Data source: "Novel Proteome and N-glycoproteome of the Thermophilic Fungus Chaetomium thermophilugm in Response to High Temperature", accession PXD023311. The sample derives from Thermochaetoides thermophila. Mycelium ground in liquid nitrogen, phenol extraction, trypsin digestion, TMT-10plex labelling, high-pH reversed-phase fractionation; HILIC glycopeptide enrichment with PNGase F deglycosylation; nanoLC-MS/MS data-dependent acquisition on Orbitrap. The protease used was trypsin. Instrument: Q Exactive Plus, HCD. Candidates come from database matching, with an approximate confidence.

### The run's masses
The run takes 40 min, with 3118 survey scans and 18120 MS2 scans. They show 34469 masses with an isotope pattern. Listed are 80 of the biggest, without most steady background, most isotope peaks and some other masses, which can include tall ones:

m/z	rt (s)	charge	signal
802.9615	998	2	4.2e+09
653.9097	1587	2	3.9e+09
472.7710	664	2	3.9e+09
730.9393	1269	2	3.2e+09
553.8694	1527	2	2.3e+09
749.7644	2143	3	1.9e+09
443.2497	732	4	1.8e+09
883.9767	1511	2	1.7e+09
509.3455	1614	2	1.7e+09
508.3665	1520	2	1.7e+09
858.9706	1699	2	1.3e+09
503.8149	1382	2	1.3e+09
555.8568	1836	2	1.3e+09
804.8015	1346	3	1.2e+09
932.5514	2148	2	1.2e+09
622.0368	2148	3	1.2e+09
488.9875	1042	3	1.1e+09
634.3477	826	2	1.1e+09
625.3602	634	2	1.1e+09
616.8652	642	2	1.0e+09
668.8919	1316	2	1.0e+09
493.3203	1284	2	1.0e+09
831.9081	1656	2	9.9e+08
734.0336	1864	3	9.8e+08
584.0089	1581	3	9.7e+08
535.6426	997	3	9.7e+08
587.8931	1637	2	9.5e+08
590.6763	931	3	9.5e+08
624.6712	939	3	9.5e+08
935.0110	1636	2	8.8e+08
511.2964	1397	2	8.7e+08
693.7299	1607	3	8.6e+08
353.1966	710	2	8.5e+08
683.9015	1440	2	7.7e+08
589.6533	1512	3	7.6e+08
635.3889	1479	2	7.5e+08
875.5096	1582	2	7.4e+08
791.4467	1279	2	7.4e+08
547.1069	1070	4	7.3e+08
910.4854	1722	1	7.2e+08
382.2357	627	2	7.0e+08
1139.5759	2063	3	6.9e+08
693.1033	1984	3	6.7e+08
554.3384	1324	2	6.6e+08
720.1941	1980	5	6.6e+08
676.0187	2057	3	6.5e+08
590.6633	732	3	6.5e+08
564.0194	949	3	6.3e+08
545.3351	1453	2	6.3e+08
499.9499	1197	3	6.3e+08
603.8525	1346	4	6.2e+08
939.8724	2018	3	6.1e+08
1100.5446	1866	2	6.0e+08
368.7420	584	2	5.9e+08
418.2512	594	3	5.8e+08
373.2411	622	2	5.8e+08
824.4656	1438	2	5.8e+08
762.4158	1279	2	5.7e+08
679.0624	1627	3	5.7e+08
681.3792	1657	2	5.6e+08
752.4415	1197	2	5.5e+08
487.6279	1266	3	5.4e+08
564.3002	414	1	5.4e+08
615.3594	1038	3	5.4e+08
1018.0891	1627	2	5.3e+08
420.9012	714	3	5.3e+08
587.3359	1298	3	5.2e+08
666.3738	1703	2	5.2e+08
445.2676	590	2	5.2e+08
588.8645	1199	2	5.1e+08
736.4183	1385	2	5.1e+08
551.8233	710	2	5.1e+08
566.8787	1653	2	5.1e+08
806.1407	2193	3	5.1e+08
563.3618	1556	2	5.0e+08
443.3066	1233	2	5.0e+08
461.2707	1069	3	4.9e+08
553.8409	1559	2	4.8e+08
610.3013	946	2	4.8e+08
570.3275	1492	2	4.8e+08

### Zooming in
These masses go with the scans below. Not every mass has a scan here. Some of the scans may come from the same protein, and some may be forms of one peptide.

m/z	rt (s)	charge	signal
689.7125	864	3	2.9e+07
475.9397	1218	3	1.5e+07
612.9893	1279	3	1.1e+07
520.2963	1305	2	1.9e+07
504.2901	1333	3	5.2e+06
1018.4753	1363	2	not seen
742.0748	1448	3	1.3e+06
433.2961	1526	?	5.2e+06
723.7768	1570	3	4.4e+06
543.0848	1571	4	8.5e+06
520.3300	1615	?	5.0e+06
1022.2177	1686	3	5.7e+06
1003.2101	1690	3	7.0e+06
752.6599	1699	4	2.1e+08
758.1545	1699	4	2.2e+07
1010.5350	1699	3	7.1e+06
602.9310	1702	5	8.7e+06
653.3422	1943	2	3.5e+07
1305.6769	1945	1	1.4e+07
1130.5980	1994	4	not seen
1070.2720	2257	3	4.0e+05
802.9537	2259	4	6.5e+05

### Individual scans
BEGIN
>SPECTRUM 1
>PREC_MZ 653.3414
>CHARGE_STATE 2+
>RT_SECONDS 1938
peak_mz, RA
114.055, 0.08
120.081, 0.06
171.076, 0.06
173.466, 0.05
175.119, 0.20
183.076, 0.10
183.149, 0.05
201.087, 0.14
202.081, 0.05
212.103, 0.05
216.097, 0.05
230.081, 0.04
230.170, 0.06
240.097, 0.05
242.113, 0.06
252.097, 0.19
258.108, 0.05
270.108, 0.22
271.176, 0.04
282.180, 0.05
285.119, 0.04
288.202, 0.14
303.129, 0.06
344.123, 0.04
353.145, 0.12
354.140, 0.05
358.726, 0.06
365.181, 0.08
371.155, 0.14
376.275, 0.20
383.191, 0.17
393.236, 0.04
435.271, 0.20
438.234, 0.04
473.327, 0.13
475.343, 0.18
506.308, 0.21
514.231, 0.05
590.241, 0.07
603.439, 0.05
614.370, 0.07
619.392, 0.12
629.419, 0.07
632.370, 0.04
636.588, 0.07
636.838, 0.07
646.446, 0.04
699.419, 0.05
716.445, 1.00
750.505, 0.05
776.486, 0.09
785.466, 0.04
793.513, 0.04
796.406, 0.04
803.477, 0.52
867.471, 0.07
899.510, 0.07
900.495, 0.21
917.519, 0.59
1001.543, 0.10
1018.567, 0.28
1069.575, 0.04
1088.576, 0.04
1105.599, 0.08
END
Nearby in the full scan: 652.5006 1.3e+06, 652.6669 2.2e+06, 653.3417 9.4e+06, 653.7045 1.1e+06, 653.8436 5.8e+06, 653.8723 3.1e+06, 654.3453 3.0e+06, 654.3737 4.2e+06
Assignment: (ac)-ASSTNSPLAFLR (0.99)
Source protein: Translocase of outer membrane 40 kDa subunit (CTHT_0028620, G0S7S2, Chaetomium thermophilum)
Matched peaks:
716.445 → y(6)
917.519 → y(8)
803.477 → y(7)
1018.567 → y(9)
270.108 → b(3)-H2O
506.308 → y(4)
900.495 → y(8)-NH3
175.119 → y(1)
435.271 → y(3)
371.155 → b(4)-H2O
201.087 → b(2)
288.202 → y(2)
619.392 → y(5)
183.076 → b(2)-H2O
1001.543 → y(9)-NH3
114.055 → b(1)
1105.599 → y(10)
590.241 → b(6)
899.510 → y(8)-H2O
120.081 → Imm-F
303.129 → internal STN
358.726 → y(6)²⁺
202.081 → internal NS
216.097 → internal TN
282.180 → internal PLA
699.419 → y(6)-NH3
785.466 → y(7)-H2O
285.119 → internal STN-H2O
1088.576 → y(10)-NH3
393.236 → y(7)-H2O²⁺
271.176 → y(2)-NH3

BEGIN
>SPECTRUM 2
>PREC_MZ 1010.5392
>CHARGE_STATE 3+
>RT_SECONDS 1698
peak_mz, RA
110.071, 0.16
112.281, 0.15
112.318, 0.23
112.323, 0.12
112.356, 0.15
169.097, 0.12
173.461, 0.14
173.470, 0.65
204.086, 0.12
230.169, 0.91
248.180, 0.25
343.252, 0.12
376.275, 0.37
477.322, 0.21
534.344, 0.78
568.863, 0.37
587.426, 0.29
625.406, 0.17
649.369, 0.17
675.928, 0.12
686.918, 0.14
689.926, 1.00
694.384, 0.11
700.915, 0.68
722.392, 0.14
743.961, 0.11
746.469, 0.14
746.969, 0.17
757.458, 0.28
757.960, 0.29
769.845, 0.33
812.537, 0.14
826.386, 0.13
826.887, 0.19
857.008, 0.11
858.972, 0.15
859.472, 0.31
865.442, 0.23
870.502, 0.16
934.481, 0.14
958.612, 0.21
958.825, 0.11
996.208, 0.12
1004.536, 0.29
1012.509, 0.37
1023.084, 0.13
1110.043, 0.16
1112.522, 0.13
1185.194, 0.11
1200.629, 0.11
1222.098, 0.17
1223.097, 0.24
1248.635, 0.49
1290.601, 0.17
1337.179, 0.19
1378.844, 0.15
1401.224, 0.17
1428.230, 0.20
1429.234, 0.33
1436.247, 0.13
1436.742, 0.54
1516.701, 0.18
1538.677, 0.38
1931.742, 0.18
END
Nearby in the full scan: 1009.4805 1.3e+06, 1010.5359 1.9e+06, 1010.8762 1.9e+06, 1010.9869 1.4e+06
Assignment: (tmt)-K(tmt)GPAPLNLEIPEYDFSEDGTK(tmt) with a sodium ion in place of a proton (+21.982 Da) (unlocalised) (0.90)
Source protein: Cytochrome b-c1 complex subunit Rieske, mitochondrial (CTHT_0036520, G0S7E0, Chaetomium thermophilum)
Matched peaks:
689.926 → b(9)²⁺
230.169 → whole tag
534.344 → y(3)
1248.635 → b(18)²⁺
1538.677 → y(11)
376.275 → y(1)
568.863 → b(7)²⁺
1012.509 → y(7)
769.845 → y(11)²⁺
1004.536 → precursor-H2O³⁺
587.426 → b(1)
865.442 → y(6)
477.322 → y(2)
826.887 → y(12)²⁺ isotope
1222.098 → y(20)²⁺
746.969 → b(10)²⁺ isotope
649.369 → y(4)
1290.601 → y(9)
625.406 → b(8)²⁺
870.502 → b(12)²⁺
1378.844 → b(9)
746.469 → b(10)²⁺
812.537 → b(4)
826.386 → y(12)²⁺
169.097 → internal PA

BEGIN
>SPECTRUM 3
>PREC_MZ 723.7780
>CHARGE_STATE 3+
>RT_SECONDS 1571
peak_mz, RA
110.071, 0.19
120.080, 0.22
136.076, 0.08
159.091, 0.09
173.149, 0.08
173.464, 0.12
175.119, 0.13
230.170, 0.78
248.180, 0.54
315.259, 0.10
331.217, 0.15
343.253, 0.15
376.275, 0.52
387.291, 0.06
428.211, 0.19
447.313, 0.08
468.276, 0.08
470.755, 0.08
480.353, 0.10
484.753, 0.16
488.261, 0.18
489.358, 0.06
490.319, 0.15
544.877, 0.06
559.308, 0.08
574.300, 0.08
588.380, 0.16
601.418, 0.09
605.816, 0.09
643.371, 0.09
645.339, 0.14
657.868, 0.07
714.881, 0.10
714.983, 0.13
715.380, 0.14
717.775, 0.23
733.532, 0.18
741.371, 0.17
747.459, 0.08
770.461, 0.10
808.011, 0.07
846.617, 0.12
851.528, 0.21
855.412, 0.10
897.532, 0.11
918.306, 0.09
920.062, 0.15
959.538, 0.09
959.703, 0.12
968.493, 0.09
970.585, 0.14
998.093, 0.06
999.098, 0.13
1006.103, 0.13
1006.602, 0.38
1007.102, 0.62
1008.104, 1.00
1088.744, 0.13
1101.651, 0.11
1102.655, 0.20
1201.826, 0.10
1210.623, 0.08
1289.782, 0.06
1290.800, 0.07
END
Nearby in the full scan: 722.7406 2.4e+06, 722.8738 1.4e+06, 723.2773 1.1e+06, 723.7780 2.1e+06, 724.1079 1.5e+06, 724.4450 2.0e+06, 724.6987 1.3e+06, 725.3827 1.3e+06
Assignment: (tmt)-THSADNILELIK(tmt)K(tmt) (0.99)
Source protein: Metallo-beta-lactamase domain-containing protein (CTHT_0049470, G0SBA0, Chaetomium thermophilum)
Matched peaks:
230.170 → whole tag
376.275 → y(1)
717.775 → precursor-H2O³⁺
851.528 → y(11)²⁺
428.211 → b(6)²⁺
110.071 → Imm-H
733.532 → y(2)
741.371 → b(5)
484.753 → b(7)²⁺
920.062 → y(12)²⁺
331.217 → b(1)
714.983 → y(8)²⁺
1088.744 → y(5)
846.617 → y(3)
959.703 → y(4)
897.532 → b(12)²⁺
480.353 → y(4)²⁺
1201.826 → y(6)
855.412 → b(6)
605.816 → b(9)²⁺
601.418 → y(6)²⁺
968.493 → b(7)
468.276 → b(2)
1210.623 → b(9)
808.011 → y(10)²⁺
544.877 → y(5)²⁺

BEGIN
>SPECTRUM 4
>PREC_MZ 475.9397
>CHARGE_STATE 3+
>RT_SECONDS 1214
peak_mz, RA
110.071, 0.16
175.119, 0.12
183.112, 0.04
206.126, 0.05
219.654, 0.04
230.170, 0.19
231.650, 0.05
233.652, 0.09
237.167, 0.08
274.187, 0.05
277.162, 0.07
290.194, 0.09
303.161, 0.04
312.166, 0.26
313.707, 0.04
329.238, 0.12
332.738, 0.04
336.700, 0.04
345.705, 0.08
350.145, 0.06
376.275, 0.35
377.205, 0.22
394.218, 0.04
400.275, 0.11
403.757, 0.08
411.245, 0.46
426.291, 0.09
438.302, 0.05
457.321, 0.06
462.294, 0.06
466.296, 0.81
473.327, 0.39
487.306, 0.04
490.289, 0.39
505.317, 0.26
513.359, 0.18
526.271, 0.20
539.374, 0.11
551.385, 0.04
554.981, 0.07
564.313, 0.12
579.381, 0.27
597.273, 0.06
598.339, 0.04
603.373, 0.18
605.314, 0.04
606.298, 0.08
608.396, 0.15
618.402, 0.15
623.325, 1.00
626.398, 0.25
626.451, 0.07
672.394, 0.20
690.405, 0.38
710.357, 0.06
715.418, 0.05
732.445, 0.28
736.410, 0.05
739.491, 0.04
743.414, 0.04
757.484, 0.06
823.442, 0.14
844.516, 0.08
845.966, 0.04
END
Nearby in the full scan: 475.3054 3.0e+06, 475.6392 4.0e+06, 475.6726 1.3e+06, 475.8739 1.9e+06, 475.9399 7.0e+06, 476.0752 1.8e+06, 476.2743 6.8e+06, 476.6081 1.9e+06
Assignment: (tmt)-M(ox)LLSLPDHVR (0.99)
Source protein: Metallo-beta-lactamase domain-containing protein (CTHT_0049470, G0SBA0, Chaetomium thermophilum)
Matched peaks:
623.325 → y(5)
411.245 → y(3)
490.289 → b(2)
690.405 → b(4)
312.166 → y(5)²⁺
377.205 → b(1)
672.394 → b(4)-H2O
526.271 → y(4)
230.170 → whole tag
603.373 → b(3)
110.071 → Imm-H
823.442 → y(7)
175.119 → y(1)
539.374 → b(3)-CH4SO
426.291 → b(2)-CH4SO
606.298 → y(5)-NH3
462.294 → a(2)
350.145 → internal PDH
736.410 → y(6)
206.126 → y(3)²⁺
274.187 → y(2)
303.161 → y(5)-H2O²⁺
605.314 → y(5)-H2O
394.218 → y(3)-NH3
739.491 → b(5)-CH4SO

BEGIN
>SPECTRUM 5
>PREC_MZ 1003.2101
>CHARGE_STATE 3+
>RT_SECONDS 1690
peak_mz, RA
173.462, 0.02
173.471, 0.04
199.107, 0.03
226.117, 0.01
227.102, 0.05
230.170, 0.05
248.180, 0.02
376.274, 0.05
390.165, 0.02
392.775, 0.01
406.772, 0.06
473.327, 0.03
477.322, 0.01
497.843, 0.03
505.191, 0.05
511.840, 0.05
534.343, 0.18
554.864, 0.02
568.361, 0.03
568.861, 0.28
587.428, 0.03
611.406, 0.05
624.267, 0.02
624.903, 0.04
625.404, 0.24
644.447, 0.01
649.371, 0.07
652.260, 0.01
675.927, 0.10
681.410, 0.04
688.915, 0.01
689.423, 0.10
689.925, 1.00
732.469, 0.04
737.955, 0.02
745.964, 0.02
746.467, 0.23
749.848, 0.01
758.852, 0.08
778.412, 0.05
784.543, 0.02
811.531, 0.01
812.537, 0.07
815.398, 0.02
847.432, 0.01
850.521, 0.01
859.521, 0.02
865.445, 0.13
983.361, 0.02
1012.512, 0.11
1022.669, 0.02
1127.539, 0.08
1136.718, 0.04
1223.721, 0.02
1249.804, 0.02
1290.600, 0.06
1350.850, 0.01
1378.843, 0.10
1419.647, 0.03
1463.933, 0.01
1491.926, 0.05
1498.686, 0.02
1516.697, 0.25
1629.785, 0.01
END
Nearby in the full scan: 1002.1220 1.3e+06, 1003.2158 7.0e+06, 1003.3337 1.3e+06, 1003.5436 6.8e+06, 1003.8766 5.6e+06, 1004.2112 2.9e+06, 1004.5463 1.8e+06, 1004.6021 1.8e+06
Compared with scan 2, this peptide measures about 21.99 Da lighter. The peaks in common include scan 2's b(10)²⁺, y(1), y(2), y(3), y(4), y(6), y(7) and y(9). Moved by the same mass, divided by the ion's charge: scan 2's b(12)²⁺ to 859.521, y(11) to 1516.697, y(11)²⁺ to 758.852, y(12)²⁺ to 815.398.
Assignment: (tmt)-K(tmt)GPAPLNLEIPEYDFSEDGTK(tmt) (0.99)
Source protein: Cytochrome b-c1 complex subunit Rieske, mitochondrial (CTHT_0036520, G0S7E0, Chaetomium thermophilum)
Matched peaks:
689.925 → b(9)²⁺
568.861 → b(7)²⁺
1516.697 → y(11)
625.404 → b(8)²⁺
746.467 → b(10)²⁺
534.343 → y(3)
865.445 → y(6)
1012.512 → y(7)
1378.843 → b(9)
758.852 → y(11)²⁺
1127.539 → y(8)
649.371 → y(4)
812.537 → b(4)
406.772 → b(4)²⁺
1290.600 → y(9)
1491.926 → b(10)
230.170 → whole tag
376.274 → y(1)
511.840 → b(6)²⁺
778.412 → y(5)
227.102 → internal PE
505.191 → internal PEYD
681.410 → b(9)-NH3²⁺
1136.718 → b(7)
587.428 → b(1)
199.107 → internal PE-CO
1419.647 → y(10)
784.543 → a(4)
1022.669 → b(6)
737.955 → b(10)-NH3²⁺
859.521 → b(12)²⁺
390.165 → internal PEY
1249.804 → b(8)
1498.686 → y(11)-H2O
815.398 → y(12)²⁺
1463.933 → a(10)
226.117 → internal GPA
477.322 → y(2)
652.260 → internal PEYDF
1350.850 → a(9)
644.447 → b(2)
1629.785 → y(12)
749.848 → y(11)-H2O²⁺
847.432 → y(6)-H2O

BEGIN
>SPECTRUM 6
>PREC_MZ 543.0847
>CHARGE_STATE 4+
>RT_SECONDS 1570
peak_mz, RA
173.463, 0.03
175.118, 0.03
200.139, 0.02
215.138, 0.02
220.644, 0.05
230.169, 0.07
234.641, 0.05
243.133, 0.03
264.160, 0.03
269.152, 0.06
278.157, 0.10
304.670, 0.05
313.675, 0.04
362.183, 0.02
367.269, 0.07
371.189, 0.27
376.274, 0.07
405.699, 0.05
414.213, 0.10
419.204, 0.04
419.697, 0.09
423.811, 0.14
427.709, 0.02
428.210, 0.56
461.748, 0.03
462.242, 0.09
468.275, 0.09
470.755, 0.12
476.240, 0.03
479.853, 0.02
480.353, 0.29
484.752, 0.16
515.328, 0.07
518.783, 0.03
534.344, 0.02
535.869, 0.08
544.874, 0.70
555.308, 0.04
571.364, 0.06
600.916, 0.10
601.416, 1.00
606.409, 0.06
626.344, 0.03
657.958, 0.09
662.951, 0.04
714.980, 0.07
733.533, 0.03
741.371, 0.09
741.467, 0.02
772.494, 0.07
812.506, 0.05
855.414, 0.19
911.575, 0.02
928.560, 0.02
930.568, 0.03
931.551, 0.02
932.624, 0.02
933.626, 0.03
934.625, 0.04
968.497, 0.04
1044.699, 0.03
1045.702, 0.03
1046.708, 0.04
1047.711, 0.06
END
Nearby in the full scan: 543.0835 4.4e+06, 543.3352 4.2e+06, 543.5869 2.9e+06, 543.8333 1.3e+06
The same neutral mass as scan 3, at another charge and at about the same time. The peaks in common include scan 3's b(7), b(7)²⁺, y(1), y(2), y(4)²⁺, y(5)²⁺, y(6)²⁺ and y(8)²⁺.
Assignment: (tmt)-THSADNILELIK(tmt)K(tmt) (0.99)
Source protein: Metallo-beta-lactamase domain-containing protein (CTHT_0049470, G0SBA0, Chaetomium thermophilum)
Matched peaks:
601.416 → y(6)²⁺
544.874 → y(5)²⁺
428.210 → b(6)²⁺
480.353 → y(4)²⁺
371.189 → b(5)²⁺
855.414 → b(6)
484.752 → b(7)²⁺
423.811 → y(3)²⁺
278.157 → b(3)²⁺
741.371 → b(5)
657.958 → y(7)²⁺
419.697 → b(6)-NH3²⁺
468.275 → b(2)
535.869 → y(5)-H2O²⁺
376.274 → y(1)
772.494 → y(9)²⁺
515.328 → y(9)³⁺
230.169 → whole tag
367.269 → y(2)²⁺
714.980 → y(8)²⁺
269.152 → b(3)-H2O²⁺
234.641 → b(2)²⁺
304.670 → b(4)-H2O²⁺
313.675 → b(4)²⁺
555.308 → b(3)
419.204 → b(6)-H2O²⁺
968.497 → b(7)
243.133 → internal LE
626.344 → b(4)
476.240 → b(7)-NH3²⁺
733.533 → y(2)
215.138 → internal LE-CO
362.183 → b(5)-H2O²⁺

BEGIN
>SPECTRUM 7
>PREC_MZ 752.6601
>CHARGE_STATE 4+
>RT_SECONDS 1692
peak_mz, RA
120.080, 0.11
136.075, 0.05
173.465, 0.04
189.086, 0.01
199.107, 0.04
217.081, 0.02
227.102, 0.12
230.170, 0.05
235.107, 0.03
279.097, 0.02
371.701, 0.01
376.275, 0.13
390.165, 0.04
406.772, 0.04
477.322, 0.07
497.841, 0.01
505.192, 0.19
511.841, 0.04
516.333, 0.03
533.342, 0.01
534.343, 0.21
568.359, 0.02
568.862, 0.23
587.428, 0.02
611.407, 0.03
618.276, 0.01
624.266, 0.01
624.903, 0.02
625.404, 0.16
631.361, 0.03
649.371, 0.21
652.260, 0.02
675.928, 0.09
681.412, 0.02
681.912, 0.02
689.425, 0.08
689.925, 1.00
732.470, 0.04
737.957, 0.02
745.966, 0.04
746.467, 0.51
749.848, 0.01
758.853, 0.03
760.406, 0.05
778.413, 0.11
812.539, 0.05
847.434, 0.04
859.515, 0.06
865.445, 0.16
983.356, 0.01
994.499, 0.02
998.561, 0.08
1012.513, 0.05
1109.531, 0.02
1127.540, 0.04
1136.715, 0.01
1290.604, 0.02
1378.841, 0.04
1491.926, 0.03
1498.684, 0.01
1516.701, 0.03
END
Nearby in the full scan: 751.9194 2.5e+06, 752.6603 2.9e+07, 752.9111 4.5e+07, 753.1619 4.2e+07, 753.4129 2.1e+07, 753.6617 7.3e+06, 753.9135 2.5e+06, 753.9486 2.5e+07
Same neutral mass as scan 5, in a different charge state and at about the same time. Recurring here: that scan's y(4), y(5), y(6), y(7), y(8), y(9), y(11) and y(11)²⁺.
Assignment: (tmt)-K(tmt)GPAPLNLEIPEYDFSEDGTK(tmt) (0.99)
Source protein: Cytochrome b-c1 complex subunit Rieske, mitochondrial (CTHT_0036520, G0S7E0, Chaetomium thermophilum)
Matched peaks:
689.925 → b(9)²⁺
746.467 → b(10)²⁺
568.862 → b(7)²⁺
649.371 → y(4)
534.343 → y(3)
505.192 → internal PEYD
865.445 → y(6)
625.404 → b(8)²⁺
376.275 → y(1)
227.102 → internal PE
120.080 → Imm-F
778.413 → y(5)
998.561 → b(14)²⁺
477.322 → y(2)
859.515 → b(12)²⁺
1012.513 → y(7)
760.406 → y(5)-H2O
136.075 → Imm-Y
812.539 → b(4)
230.170 → whole tag
406.772 → b(4)²⁺
1127.540 → y(8)
511.841 → b(6)²⁺
1378.841 → b(9)
390.165 → internal PEY
847.434 → y(6)-H2O
199.107 → internal PE-CO
1491.926 → b(10)
758.853 → y(11)²⁺
516.333 → y(3)-H2O
631.361 → y(4)-H2O
235.107 → internal FS
1516.701 → y(11)
737.957 → b(10)-NH3²⁺
279.097 → internal YD
652.260 → internal PEYDF
217.081 → internal SE
681.912 → b(9)-NH3²⁺ isotope
994.499 → y(7)-H2O
681.412 → b(9)-NH3²⁺
1109.531 → y(8)-H2O
587.428 → b(1)
1290.604 → y(9)
749.848 → y(11)-H2O²⁺
189.086 → internal SE-CO
1136.715 → b(7)
1498.684 → y(11)-H2O

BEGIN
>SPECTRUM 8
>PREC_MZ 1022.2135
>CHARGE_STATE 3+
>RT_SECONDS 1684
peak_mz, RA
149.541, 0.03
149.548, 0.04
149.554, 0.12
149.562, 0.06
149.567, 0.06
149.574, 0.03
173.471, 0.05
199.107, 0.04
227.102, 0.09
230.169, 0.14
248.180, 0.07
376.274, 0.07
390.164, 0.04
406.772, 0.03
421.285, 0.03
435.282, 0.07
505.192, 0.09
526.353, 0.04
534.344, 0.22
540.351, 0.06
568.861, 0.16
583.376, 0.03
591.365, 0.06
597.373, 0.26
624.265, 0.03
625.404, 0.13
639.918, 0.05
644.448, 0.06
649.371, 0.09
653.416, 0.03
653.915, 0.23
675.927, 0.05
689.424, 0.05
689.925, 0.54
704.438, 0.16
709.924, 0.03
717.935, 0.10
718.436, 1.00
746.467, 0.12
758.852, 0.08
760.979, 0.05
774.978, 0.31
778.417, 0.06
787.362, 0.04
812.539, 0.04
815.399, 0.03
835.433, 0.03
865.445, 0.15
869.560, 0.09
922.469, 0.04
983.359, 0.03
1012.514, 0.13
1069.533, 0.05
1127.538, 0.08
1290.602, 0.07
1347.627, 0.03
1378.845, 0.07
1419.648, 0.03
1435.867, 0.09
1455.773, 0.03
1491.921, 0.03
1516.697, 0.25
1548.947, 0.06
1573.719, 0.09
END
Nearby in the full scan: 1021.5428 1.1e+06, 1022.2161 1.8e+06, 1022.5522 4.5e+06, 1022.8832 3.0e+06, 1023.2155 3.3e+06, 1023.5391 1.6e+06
Assignment: unidentified

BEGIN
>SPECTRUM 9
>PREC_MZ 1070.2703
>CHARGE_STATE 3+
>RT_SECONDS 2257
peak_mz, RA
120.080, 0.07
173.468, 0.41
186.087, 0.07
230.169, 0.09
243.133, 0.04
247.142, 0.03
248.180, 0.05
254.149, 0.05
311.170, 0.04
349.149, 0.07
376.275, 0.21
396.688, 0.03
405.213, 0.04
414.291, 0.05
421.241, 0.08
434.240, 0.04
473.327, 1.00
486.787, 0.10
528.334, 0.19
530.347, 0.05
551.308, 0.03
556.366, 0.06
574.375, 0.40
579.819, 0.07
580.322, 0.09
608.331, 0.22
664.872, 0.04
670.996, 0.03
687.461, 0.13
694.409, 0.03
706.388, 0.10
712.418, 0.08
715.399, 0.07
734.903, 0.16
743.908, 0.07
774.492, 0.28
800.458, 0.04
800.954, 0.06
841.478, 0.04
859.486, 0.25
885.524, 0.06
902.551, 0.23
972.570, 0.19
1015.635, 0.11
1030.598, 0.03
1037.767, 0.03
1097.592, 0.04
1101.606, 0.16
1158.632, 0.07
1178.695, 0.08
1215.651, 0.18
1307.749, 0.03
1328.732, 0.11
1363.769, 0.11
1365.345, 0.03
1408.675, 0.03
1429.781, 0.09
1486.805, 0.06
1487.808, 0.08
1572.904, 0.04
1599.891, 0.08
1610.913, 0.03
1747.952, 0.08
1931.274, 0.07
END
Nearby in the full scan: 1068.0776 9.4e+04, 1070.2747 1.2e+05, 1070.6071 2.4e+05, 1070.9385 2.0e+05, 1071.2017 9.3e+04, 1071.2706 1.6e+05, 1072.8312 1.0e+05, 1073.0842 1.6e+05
Assignment: (tmt)-ALNPSFLEGGLTGIFVGQYLQSITPK(tmt) (0.99)
Source protein: Translocase of outer membrane 40 kDa subunit (CTHT_0028620, G0S7S2, Chaetomium thermophilum)
Matched peaks:
473.327 → y(2)
574.375 → y(3)
774.492 → y(5)
859.486 → b(6)
902.551 → y(6)
376.275 → y(1)
972.570 → b(7)
528.334 → b(3)
1215.651 → b(10)
1101.606 → b(8)
687.461 → y(4)
1328.732 → b(11)
1363.769 → y(10)
1015.635 → y(7)
230.169 → whole tag
1429.781 → b(12)
712.418 → b(5)
1178.695 → y(8)
1599.891 → b(14)
1487.808 → b(13) isotope
120.080 → Imm-F
1158.632 → b(9)
186.087 → internal GQ
349.149 → internal GQY
1486.805 → b(13)
556.366 → y(3)-H2O
885.524 → y(6)-NH3
414.291 → b(2)
841.478 → b(6)-H2O
405.213 → internal QYL
243.133 → internal LE
694.409 → b(5)-H2O
247.142 → internal FV

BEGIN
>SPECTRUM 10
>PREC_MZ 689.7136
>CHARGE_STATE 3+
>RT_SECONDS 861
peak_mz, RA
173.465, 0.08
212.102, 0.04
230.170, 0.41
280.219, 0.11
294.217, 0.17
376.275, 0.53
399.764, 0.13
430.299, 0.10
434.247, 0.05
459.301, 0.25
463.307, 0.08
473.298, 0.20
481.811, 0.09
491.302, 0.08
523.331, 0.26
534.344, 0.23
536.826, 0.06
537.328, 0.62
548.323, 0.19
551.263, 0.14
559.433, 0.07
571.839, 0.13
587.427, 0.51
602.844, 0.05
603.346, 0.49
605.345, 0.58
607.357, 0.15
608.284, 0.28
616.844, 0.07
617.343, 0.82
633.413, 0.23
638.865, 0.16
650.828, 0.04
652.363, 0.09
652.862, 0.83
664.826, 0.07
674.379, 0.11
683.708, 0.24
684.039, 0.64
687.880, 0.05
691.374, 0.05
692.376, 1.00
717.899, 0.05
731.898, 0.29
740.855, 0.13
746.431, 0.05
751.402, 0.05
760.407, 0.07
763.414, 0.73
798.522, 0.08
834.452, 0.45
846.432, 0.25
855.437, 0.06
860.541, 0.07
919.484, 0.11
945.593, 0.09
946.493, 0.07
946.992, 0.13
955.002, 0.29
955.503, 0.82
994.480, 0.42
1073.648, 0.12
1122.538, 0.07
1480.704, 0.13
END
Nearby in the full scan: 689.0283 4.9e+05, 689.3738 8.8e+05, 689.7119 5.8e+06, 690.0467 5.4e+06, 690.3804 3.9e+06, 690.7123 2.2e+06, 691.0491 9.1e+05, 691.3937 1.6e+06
Assignment: (tmt)-K(tmt)PNFQC(cam)AASGGDK(tmt) (0.99)
Source protein: Putative 2 iron, 2 sulfur cluster binding protein (CTHT_0047550, G0S9X8, Chaetomium thermophilum)
Matched peaks:
692.376 → y(5)
652.862 → b(7)²⁺
617.343 → b(6)²⁺
763.414 → y(6)
684.039 → precursor-NH3³⁺
537.328 → b(5)²⁺
605.345 → y(4)
376.275 → y(1)
587.427 → b(1)
834.452 → y(7)
994.480 → y(8)
230.170 → whole tag
731.898 → b(9)²⁺
846.432 → b(12)²⁺
683.708 → precursor-H2O³⁺
473.298 → b(4)²⁺
548.323 → y(3)
294.217 → b(1)²⁺
399.764 → b(3)²⁺
1480.704 → y(12)
740.855 → y(12)²⁺
1073.648 → b(5)
945.593 → b(4)
798.522 → b(3)
491.302 → y(2)
1122.538 → y(9)
760.407 → b(10)²⁺
559.433 → a(1)
751.402 → b(10)-H2O²⁺
212.102 → internal PN

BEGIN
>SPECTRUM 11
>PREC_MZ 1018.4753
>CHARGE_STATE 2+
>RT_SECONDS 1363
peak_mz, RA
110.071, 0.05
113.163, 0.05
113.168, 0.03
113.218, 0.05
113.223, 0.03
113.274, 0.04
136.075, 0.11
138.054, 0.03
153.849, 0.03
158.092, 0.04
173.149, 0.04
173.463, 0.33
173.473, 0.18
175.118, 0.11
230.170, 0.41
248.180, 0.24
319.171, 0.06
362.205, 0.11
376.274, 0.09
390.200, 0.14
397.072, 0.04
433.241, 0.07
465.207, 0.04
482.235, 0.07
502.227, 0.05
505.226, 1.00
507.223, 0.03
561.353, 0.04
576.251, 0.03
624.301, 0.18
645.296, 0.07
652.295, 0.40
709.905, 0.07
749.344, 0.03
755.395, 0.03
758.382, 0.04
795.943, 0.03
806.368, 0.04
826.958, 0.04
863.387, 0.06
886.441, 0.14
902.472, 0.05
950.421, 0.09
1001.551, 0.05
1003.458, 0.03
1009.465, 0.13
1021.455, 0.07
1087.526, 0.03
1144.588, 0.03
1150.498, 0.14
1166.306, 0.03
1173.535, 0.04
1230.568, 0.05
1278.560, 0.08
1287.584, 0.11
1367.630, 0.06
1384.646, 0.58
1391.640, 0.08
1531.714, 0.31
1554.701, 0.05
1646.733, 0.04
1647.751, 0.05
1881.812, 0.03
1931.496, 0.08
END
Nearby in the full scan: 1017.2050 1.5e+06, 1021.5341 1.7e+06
Assignment: (tmt)-C(cam)DFPGGSAEQLYYSGR (0.99)
Source protein: Metallo-beta-lactamase domain-containing protein (CTHT_0049470, G0SBA0, Chaetomium thermophilum)
Matched peaks:
505.226 → b(2)
1384.646 → y(13)
230.170 → whole tag
652.295 → b(3)
1531.714 → y(14)
624.301 → a(3)
886.441 → y(7)
1150.498 → b(9)
390.200 → b(1)
1009.465 → precursor-H2O²⁺
136.075 → Imm-Y
362.205 → a(1)
1287.584 → y(12)
175.118 → y(1)
950.421 → b(7)
1391.640 → b(11)
1278.560 → b(10)
645.296 → y(5)
482.235 → y(4)
1021.455 → b(8)
1367.630 → y(13)-NH3
319.171 → y(3)
863.387 → b(6)
1230.568 → y(11)
1554.701 → b(12)
158.092 → y(1)-NH3
1646.733 → y(15)
758.382 → y(6)
465.207 → y(4)-NH3
806.368 → b(5)
749.344 → b(4)

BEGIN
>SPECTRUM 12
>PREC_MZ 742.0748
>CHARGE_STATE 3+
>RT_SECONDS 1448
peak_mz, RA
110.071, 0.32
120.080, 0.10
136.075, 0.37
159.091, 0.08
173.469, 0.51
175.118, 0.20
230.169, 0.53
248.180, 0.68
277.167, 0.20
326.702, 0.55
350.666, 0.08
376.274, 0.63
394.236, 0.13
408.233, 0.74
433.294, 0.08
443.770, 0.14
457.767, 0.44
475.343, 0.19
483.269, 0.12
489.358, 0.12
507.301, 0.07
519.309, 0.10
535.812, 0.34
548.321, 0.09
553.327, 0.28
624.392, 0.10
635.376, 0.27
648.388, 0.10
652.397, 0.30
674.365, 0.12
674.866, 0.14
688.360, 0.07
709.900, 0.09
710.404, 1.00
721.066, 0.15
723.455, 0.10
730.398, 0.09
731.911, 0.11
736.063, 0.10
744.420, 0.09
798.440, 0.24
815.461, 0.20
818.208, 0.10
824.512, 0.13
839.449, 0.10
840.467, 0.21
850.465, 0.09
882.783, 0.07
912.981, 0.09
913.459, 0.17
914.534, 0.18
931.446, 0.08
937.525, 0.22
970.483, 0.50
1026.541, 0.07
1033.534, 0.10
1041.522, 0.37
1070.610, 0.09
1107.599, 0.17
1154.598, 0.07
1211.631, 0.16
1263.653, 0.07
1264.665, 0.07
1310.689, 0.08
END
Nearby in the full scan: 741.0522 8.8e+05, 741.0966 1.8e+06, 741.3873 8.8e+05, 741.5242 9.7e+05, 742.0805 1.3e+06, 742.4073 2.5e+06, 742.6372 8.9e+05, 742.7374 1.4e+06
Assignment: (tmt)-VSHVYVVGLAGDYC(cam)VK(tmt) (0.99)
Source protein: nicotinamidase (CTHT_0055280, G0SBY9, Chaetomium thermophilum)
Matched peaks:
408.233 → b(5)²⁺
376.274 → y(1)
326.702 → b(4)²⁺
230.169 → whole tag
970.483 → y(6)
457.767 → b(6)²⁺
136.075 → Imm-Y
1041.522 → y(7)
535.812 → b(8)²⁺
110.071 → Imm-H
652.397 → b(4)
553.327 → b(3)
635.376 → y(3)
798.440 → y(4)
815.461 → b(5)
277.167 → b(3)²⁺
475.343 → y(2)
914.534 → b(6)
913.459 → y(5)
1211.631 → y(9)
1070.610 → b(8)
1310.689 → y(10)
1154.598 → y(8)
507.301 → b(7)²⁺

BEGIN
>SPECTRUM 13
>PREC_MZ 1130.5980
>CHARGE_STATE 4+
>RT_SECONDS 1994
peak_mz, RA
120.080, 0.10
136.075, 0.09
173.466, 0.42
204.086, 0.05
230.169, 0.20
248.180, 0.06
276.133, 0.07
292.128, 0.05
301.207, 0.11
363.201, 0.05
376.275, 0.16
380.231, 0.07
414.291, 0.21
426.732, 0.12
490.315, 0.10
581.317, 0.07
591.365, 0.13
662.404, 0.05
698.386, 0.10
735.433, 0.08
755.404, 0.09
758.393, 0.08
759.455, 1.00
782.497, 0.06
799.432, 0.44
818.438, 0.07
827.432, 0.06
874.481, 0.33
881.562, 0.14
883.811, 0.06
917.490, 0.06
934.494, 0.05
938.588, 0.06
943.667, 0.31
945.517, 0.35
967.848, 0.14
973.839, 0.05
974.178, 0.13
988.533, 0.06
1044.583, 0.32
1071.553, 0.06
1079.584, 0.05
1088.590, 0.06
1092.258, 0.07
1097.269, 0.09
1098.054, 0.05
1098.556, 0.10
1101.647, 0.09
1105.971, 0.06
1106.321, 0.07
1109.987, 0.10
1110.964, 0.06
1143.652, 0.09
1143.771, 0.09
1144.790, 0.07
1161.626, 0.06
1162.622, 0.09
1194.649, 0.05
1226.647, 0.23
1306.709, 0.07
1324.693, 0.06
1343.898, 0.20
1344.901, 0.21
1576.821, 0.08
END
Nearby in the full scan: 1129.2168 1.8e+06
Assignment: (tmt)-AM(ox)IHTPPPAPEQPLIHSLFEPVTSTFQYVVADPATNK(tmt) as its M+1 isotope (0.95)
Source protein: Metallo-beta-lactamase domain-containing protein (CTHT_0049470, G0SBA0, Chaetomium thermophilum)
Matched peaks:
759.455 → y(5)
799.432 → b(5)
945.517 → y(7)
874.481 → y(6)
1044.583 → y(8)
1226.647 → b(20)²⁺
230.169 → whole tag
376.275 → y(1)
591.365 → y(3)
301.207 → b(1)
698.386 → b(4)
490.315 → y(2)
120.080 → Imm-F
1143.652 → y(9)
1162.622 → b(9) isotope
136.075 → Imm-Y
758.393 → b(12)²⁺
735.433 → b(5)-CH4SO
380.231 → y(5)²⁺
1306.709 → y(10)
276.133 → internal FQ
581.317 → b(9)²⁺
1161.626 → b(9)
1071.553 → b(27)³⁺
1088.590 → b(18)²⁺
988.533 → b(16)²⁺
292.128 → internal QY
363.201 → internal PPPA
662.404 → y(4)
1079.584 → b(18)-H2O²⁺

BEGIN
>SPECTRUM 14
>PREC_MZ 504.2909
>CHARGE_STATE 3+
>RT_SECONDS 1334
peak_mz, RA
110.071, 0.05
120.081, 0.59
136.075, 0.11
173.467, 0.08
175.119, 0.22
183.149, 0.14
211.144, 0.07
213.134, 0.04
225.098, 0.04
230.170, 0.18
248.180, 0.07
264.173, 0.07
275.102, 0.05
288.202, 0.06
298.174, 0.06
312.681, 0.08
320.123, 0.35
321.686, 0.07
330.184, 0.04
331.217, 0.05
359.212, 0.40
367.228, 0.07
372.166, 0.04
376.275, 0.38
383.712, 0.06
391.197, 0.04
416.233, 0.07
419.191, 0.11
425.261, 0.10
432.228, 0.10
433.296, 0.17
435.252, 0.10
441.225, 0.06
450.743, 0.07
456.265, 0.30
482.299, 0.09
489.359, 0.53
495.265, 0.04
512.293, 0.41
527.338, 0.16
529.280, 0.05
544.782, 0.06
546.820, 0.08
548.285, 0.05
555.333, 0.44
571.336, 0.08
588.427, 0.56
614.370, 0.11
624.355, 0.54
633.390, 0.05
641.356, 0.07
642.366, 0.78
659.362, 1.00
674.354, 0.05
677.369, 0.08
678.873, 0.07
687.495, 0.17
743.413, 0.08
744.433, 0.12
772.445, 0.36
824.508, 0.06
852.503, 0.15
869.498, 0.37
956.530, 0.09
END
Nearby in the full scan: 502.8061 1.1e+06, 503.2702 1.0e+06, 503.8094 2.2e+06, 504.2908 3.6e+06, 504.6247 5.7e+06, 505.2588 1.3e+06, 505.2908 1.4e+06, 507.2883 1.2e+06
Assignment: (tmt)-EPVSPLFSHLR (0.99)
Source protein: Alpha-glucuronidase (aguA, G0S1X2, Chaetomium thermophilum)
Matched peaks:
659.362 → y(5)
642.366 → b(4)
120.081 → Imm-F
624.355 → b(4)-H2O
555.333 → b(3)
512.293 → y(4)
359.212 → b(1)
869.498 → y(7)
772.445 → y(6)
456.265 → b(2)
175.119 → y(1)
230.170 → whole tag
527.338 → a(3)
852.503 → b(6)
183.149 → internal PL-CO
614.370 → a(4)
435.252 → y(7)²⁺
425.261 → y(3)
956.530 → y(8)
641.356 → y(5)-H2O
211.144 → internal PL
288.202 → y(2)
824.508 → a(6)
298.174 → internal SPL
110.071 → Imm-H
331.217 → a(1)
330.184 → y(5)²⁺
495.265 → y(4)-NH3
213.134 → y(3)²⁺
225.098 → internal SH
372.166 → internal FSH

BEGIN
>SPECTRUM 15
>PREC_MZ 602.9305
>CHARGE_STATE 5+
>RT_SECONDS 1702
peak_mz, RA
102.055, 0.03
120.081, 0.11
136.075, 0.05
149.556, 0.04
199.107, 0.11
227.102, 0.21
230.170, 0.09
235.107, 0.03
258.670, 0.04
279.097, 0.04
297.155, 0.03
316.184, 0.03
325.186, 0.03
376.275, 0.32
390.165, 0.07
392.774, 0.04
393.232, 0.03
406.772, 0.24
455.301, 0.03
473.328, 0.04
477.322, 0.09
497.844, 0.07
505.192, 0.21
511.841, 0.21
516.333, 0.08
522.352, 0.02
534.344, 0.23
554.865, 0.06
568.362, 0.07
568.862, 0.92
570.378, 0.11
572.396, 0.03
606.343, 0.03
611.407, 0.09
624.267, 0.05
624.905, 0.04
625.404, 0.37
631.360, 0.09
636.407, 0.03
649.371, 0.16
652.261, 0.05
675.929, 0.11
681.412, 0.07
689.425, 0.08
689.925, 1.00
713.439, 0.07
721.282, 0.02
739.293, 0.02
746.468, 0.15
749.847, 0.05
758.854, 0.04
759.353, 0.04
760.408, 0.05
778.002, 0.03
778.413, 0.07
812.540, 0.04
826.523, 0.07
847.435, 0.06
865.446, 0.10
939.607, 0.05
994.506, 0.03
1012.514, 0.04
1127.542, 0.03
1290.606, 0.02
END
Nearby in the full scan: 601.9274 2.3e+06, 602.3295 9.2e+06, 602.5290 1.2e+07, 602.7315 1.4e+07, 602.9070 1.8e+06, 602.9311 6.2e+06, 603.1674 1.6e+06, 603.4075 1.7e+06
Assignment: (tmt)-K(tmt)GPAPLNLEIPEYDFSEDGTK(tmt) as its M+3 isotope (0.99)
Source protein: Cytochrome b-c1 complex subunit Rieske, mitochondrial (CTHT_0036520, G0S7E0, Chaetomium thermophilum)
Matched peaks:
689.925 → b(9)²⁺
568.862 → b(7)²⁺
625.404 → b(8)²⁺
376.275 → y(1)
406.772 → b(4)²⁺
534.344 → y(3)
505.192 → internal PEYD
511.841 → b(6)²⁺
227.102 → internal PE
649.371 → y(4)
746.468 → b(10)²⁺
120.081 → Imm-F
199.107 → internal PE-CO
865.446 → y(6)
477.322 → y(2)
631.360 → y(4)-H2O
230.170 → whole tag
516.333 → y(3)-H2O
681.412 → b(9)-NH3²⁺
390.165 → internal PEY
778.413 → y(5)
847.435 → y(6)-H2O
749.847 → y(11)-H2O²⁺
136.075 → Imm-Y
760.408 → y(5)-H2O
652.261 → internal PEYDF
759.353 → y(11)²⁺ isotope
279.097 → internal YD
1012.514 → y(7)
812.540 → b(4)
758.854 → y(11)²⁺
258.670 → y(3)-H2O²⁺
325.186 → y(4)²⁺
1127.542 → y(8)
102.055 → Imm-E
455.301 → b(5)²⁺
316.184 → y(4)-H2O²⁺
235.107 → internal FS
994.506 → y(7)-H2O
1290.606 → y(9)
739.293 → internal PEYDFS

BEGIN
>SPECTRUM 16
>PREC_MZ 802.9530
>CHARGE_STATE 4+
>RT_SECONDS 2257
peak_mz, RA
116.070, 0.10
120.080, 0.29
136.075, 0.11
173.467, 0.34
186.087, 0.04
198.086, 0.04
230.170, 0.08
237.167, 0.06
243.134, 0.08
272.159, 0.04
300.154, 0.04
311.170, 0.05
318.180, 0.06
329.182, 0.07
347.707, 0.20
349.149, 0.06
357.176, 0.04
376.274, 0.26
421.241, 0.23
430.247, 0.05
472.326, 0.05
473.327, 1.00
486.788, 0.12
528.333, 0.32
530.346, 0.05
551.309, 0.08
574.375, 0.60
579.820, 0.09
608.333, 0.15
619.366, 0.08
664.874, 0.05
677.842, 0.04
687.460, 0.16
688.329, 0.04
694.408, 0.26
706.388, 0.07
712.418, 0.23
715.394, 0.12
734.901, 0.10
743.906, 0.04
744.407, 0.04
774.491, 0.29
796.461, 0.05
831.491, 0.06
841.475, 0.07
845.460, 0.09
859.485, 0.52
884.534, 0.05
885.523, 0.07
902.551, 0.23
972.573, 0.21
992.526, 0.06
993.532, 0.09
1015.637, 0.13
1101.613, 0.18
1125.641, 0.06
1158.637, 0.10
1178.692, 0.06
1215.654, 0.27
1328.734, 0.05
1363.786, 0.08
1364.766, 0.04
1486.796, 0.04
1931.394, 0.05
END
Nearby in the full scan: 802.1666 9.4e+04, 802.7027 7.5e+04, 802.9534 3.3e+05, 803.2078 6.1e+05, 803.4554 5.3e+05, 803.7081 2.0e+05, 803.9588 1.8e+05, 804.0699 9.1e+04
The same neutral mass as scan 9, at another charge and at about the same time. The peaks in common include that scan's y(2), y(3), y(4), y(5), y(6), y(7), y(8) and y(10).
Assignment: (tmt)-ALNPSFLEGGLTGIFVGQYLQSITPK(tmt) (0.99)
Source protein: Translocase of outer membrane 40 kDa subunit (CTHT_0028620, G0S7S2, Chaetomium thermophilum)
Matched peaks:
473.327 → y(2)
574.375 → y(3)
859.485 → b(6)
528.333 → b(3)
774.491 → y(5)
120.080 → Imm-F
1215.654 → b(10)
376.274 → y(1)
694.408 → b(5)-H2O
902.551 → y(6)
712.418 → b(5)
972.573 → b(7)
1101.613 → b(8)
687.460 → y(4)
1015.637 → y(7)
136.075 → Imm-Y
1158.637 → b(9)
1363.786 → y(10)
230.170 → whole tag
243.134 → internal LE
841.475 → b(6)-H2O
329.182 → internal LQS
885.523 → y(6)-NH3
1178.692 → y(8)
349.149 → internal GQY
237.167 → y(2)²⁺
831.491 → a(6)
318.180 → internal GIF
311.170 → internal LQS-H2O
884.534 → y(6)-H2O
796.461 → y(12)-H2O²⁺
1328.734 → b(11)
300.154 → internal LEG
186.087 → internal GQ
1486.796 → b(13)
357.176 → internal LEGG
272.159 → internal GLT

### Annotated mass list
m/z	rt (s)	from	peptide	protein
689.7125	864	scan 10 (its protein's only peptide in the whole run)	(tmt)-K(tmt)PNFQC(cam)AASGGDK(tmt)	Putative 2 iron, 2 sulfur cluster binding protein (G0S9X8) (rests on one peptide)
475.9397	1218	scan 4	(tmt)-M(ox)LLSLPDHVR	Metallo-beta-lactamase domain-containing protein (G0SBA0)
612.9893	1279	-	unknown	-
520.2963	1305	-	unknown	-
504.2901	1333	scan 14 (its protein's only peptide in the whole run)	(tmt)-EPVSPLFSHLR	aguA (rests on one peptide)
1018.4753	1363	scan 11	(tmt)-C(cam)DFPGGSAEQLYYSGR	Metallo-beta-lactamase domain-containing protein (G0SBA0)
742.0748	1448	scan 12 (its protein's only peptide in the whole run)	(tmt)-VSHVYVVGLAGDYC(cam)VK(tmt)	nicotinamidase (G0SBY9) (rests on one peptide)
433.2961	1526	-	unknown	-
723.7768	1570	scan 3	(tmt)-THSADNILELIK(tmt)K(tmt)	Metallo-beta-lactamase domain-containing protein (G0SBA0)
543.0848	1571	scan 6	(tmt)-THSADNILELIK(tmt)K(tmt)	Metallo-beta-lactamase domain-containing protein (G0SBA0)
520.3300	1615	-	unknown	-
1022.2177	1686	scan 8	unknown	-
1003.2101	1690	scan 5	(tmt)-K(tmt)GPAPLNLEIPEYDFSEDGTK(tmt)	Cytochrome b-c1 complex subunit Rieske, mitochondrial (G0S7E0)
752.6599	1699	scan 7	(tmt)-K(tmt)GPAPLNLEIPEYDFSEDGTK(tmt)	Cytochrome b-c1 complex subunit Rieske, mitochondrial (G0S7E0)
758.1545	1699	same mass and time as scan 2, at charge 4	(tmt)-K(tmt)GPAPLNLEIPEYDFSEDGTK(tmt), carrying a sodium ion in place of a proton (+21.982 Da) at an undetermined site	Cytochrome b-c1 complex subunit Rieske, mitochondrial (G0S7E0)
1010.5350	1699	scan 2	(tmt)-K(tmt)GPAPLNLEIPEYDFSEDGTK(tmt) with a sodium ion in place of a proton (+21.982 Da) (unlocalised)	Cytochrome b-c1 complex subunit Rieske, mitochondrial (G0S7E0)
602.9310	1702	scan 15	(tmt)-K(tmt)GPAPLNLEIPEYDFSEDGTK(tmt) as its M+3 isotope	Cytochrome b-c1 complex subunit Rieske, mitochondrial (G0S7E0)
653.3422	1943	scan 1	(ac)-ASSTNSPLAFLR	Translocase of outer membrane 40 kDa subunit (G0S7S2)
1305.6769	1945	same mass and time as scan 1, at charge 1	(ac)-ASSTNSPLAFLR	Translocase of outer membrane 40 kDa subunit (G0S7S2)
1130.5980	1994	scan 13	(tmt)-AM(ox)IHTPPPAPEQPLIHSLFEPVTSTFQYVVADPATNK(tmt) as its M+1 isotope	Metallo-beta-lactamase domain-containing protein (G0SBA0)
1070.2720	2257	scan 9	(tmt)-ALNPSFLEGGLTGIFVGQYLQSITPK(tmt)	Translocase of outer membrane 40 kDa subunit (G0S7S2)
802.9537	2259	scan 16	(tmt)-ALNPSFLEGGLTGIFVGQYLQSITPK(tmt)	Translocase of outer membrane 40 kDa subunit (G0S7S2)

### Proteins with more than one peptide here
- Scans 1, 9 and 16: 2 peptides of Translocase of outer membrane 40 kDa subunit (CTHT_0028620, G0S7S2, Chaetomium thermophilum). These scans cover residues 2-13 and 163-188 of its 347 residues.
- Scans 3, 4, 6, 11 and 13: 4 peptides of Metallo-beta-lactamase domain-containing protein (CTHT_0049470, G0SBA0, Chaetomium thermophilum). These scans cover residues 91-127, 146-158 and 285-310 of its 404 residues.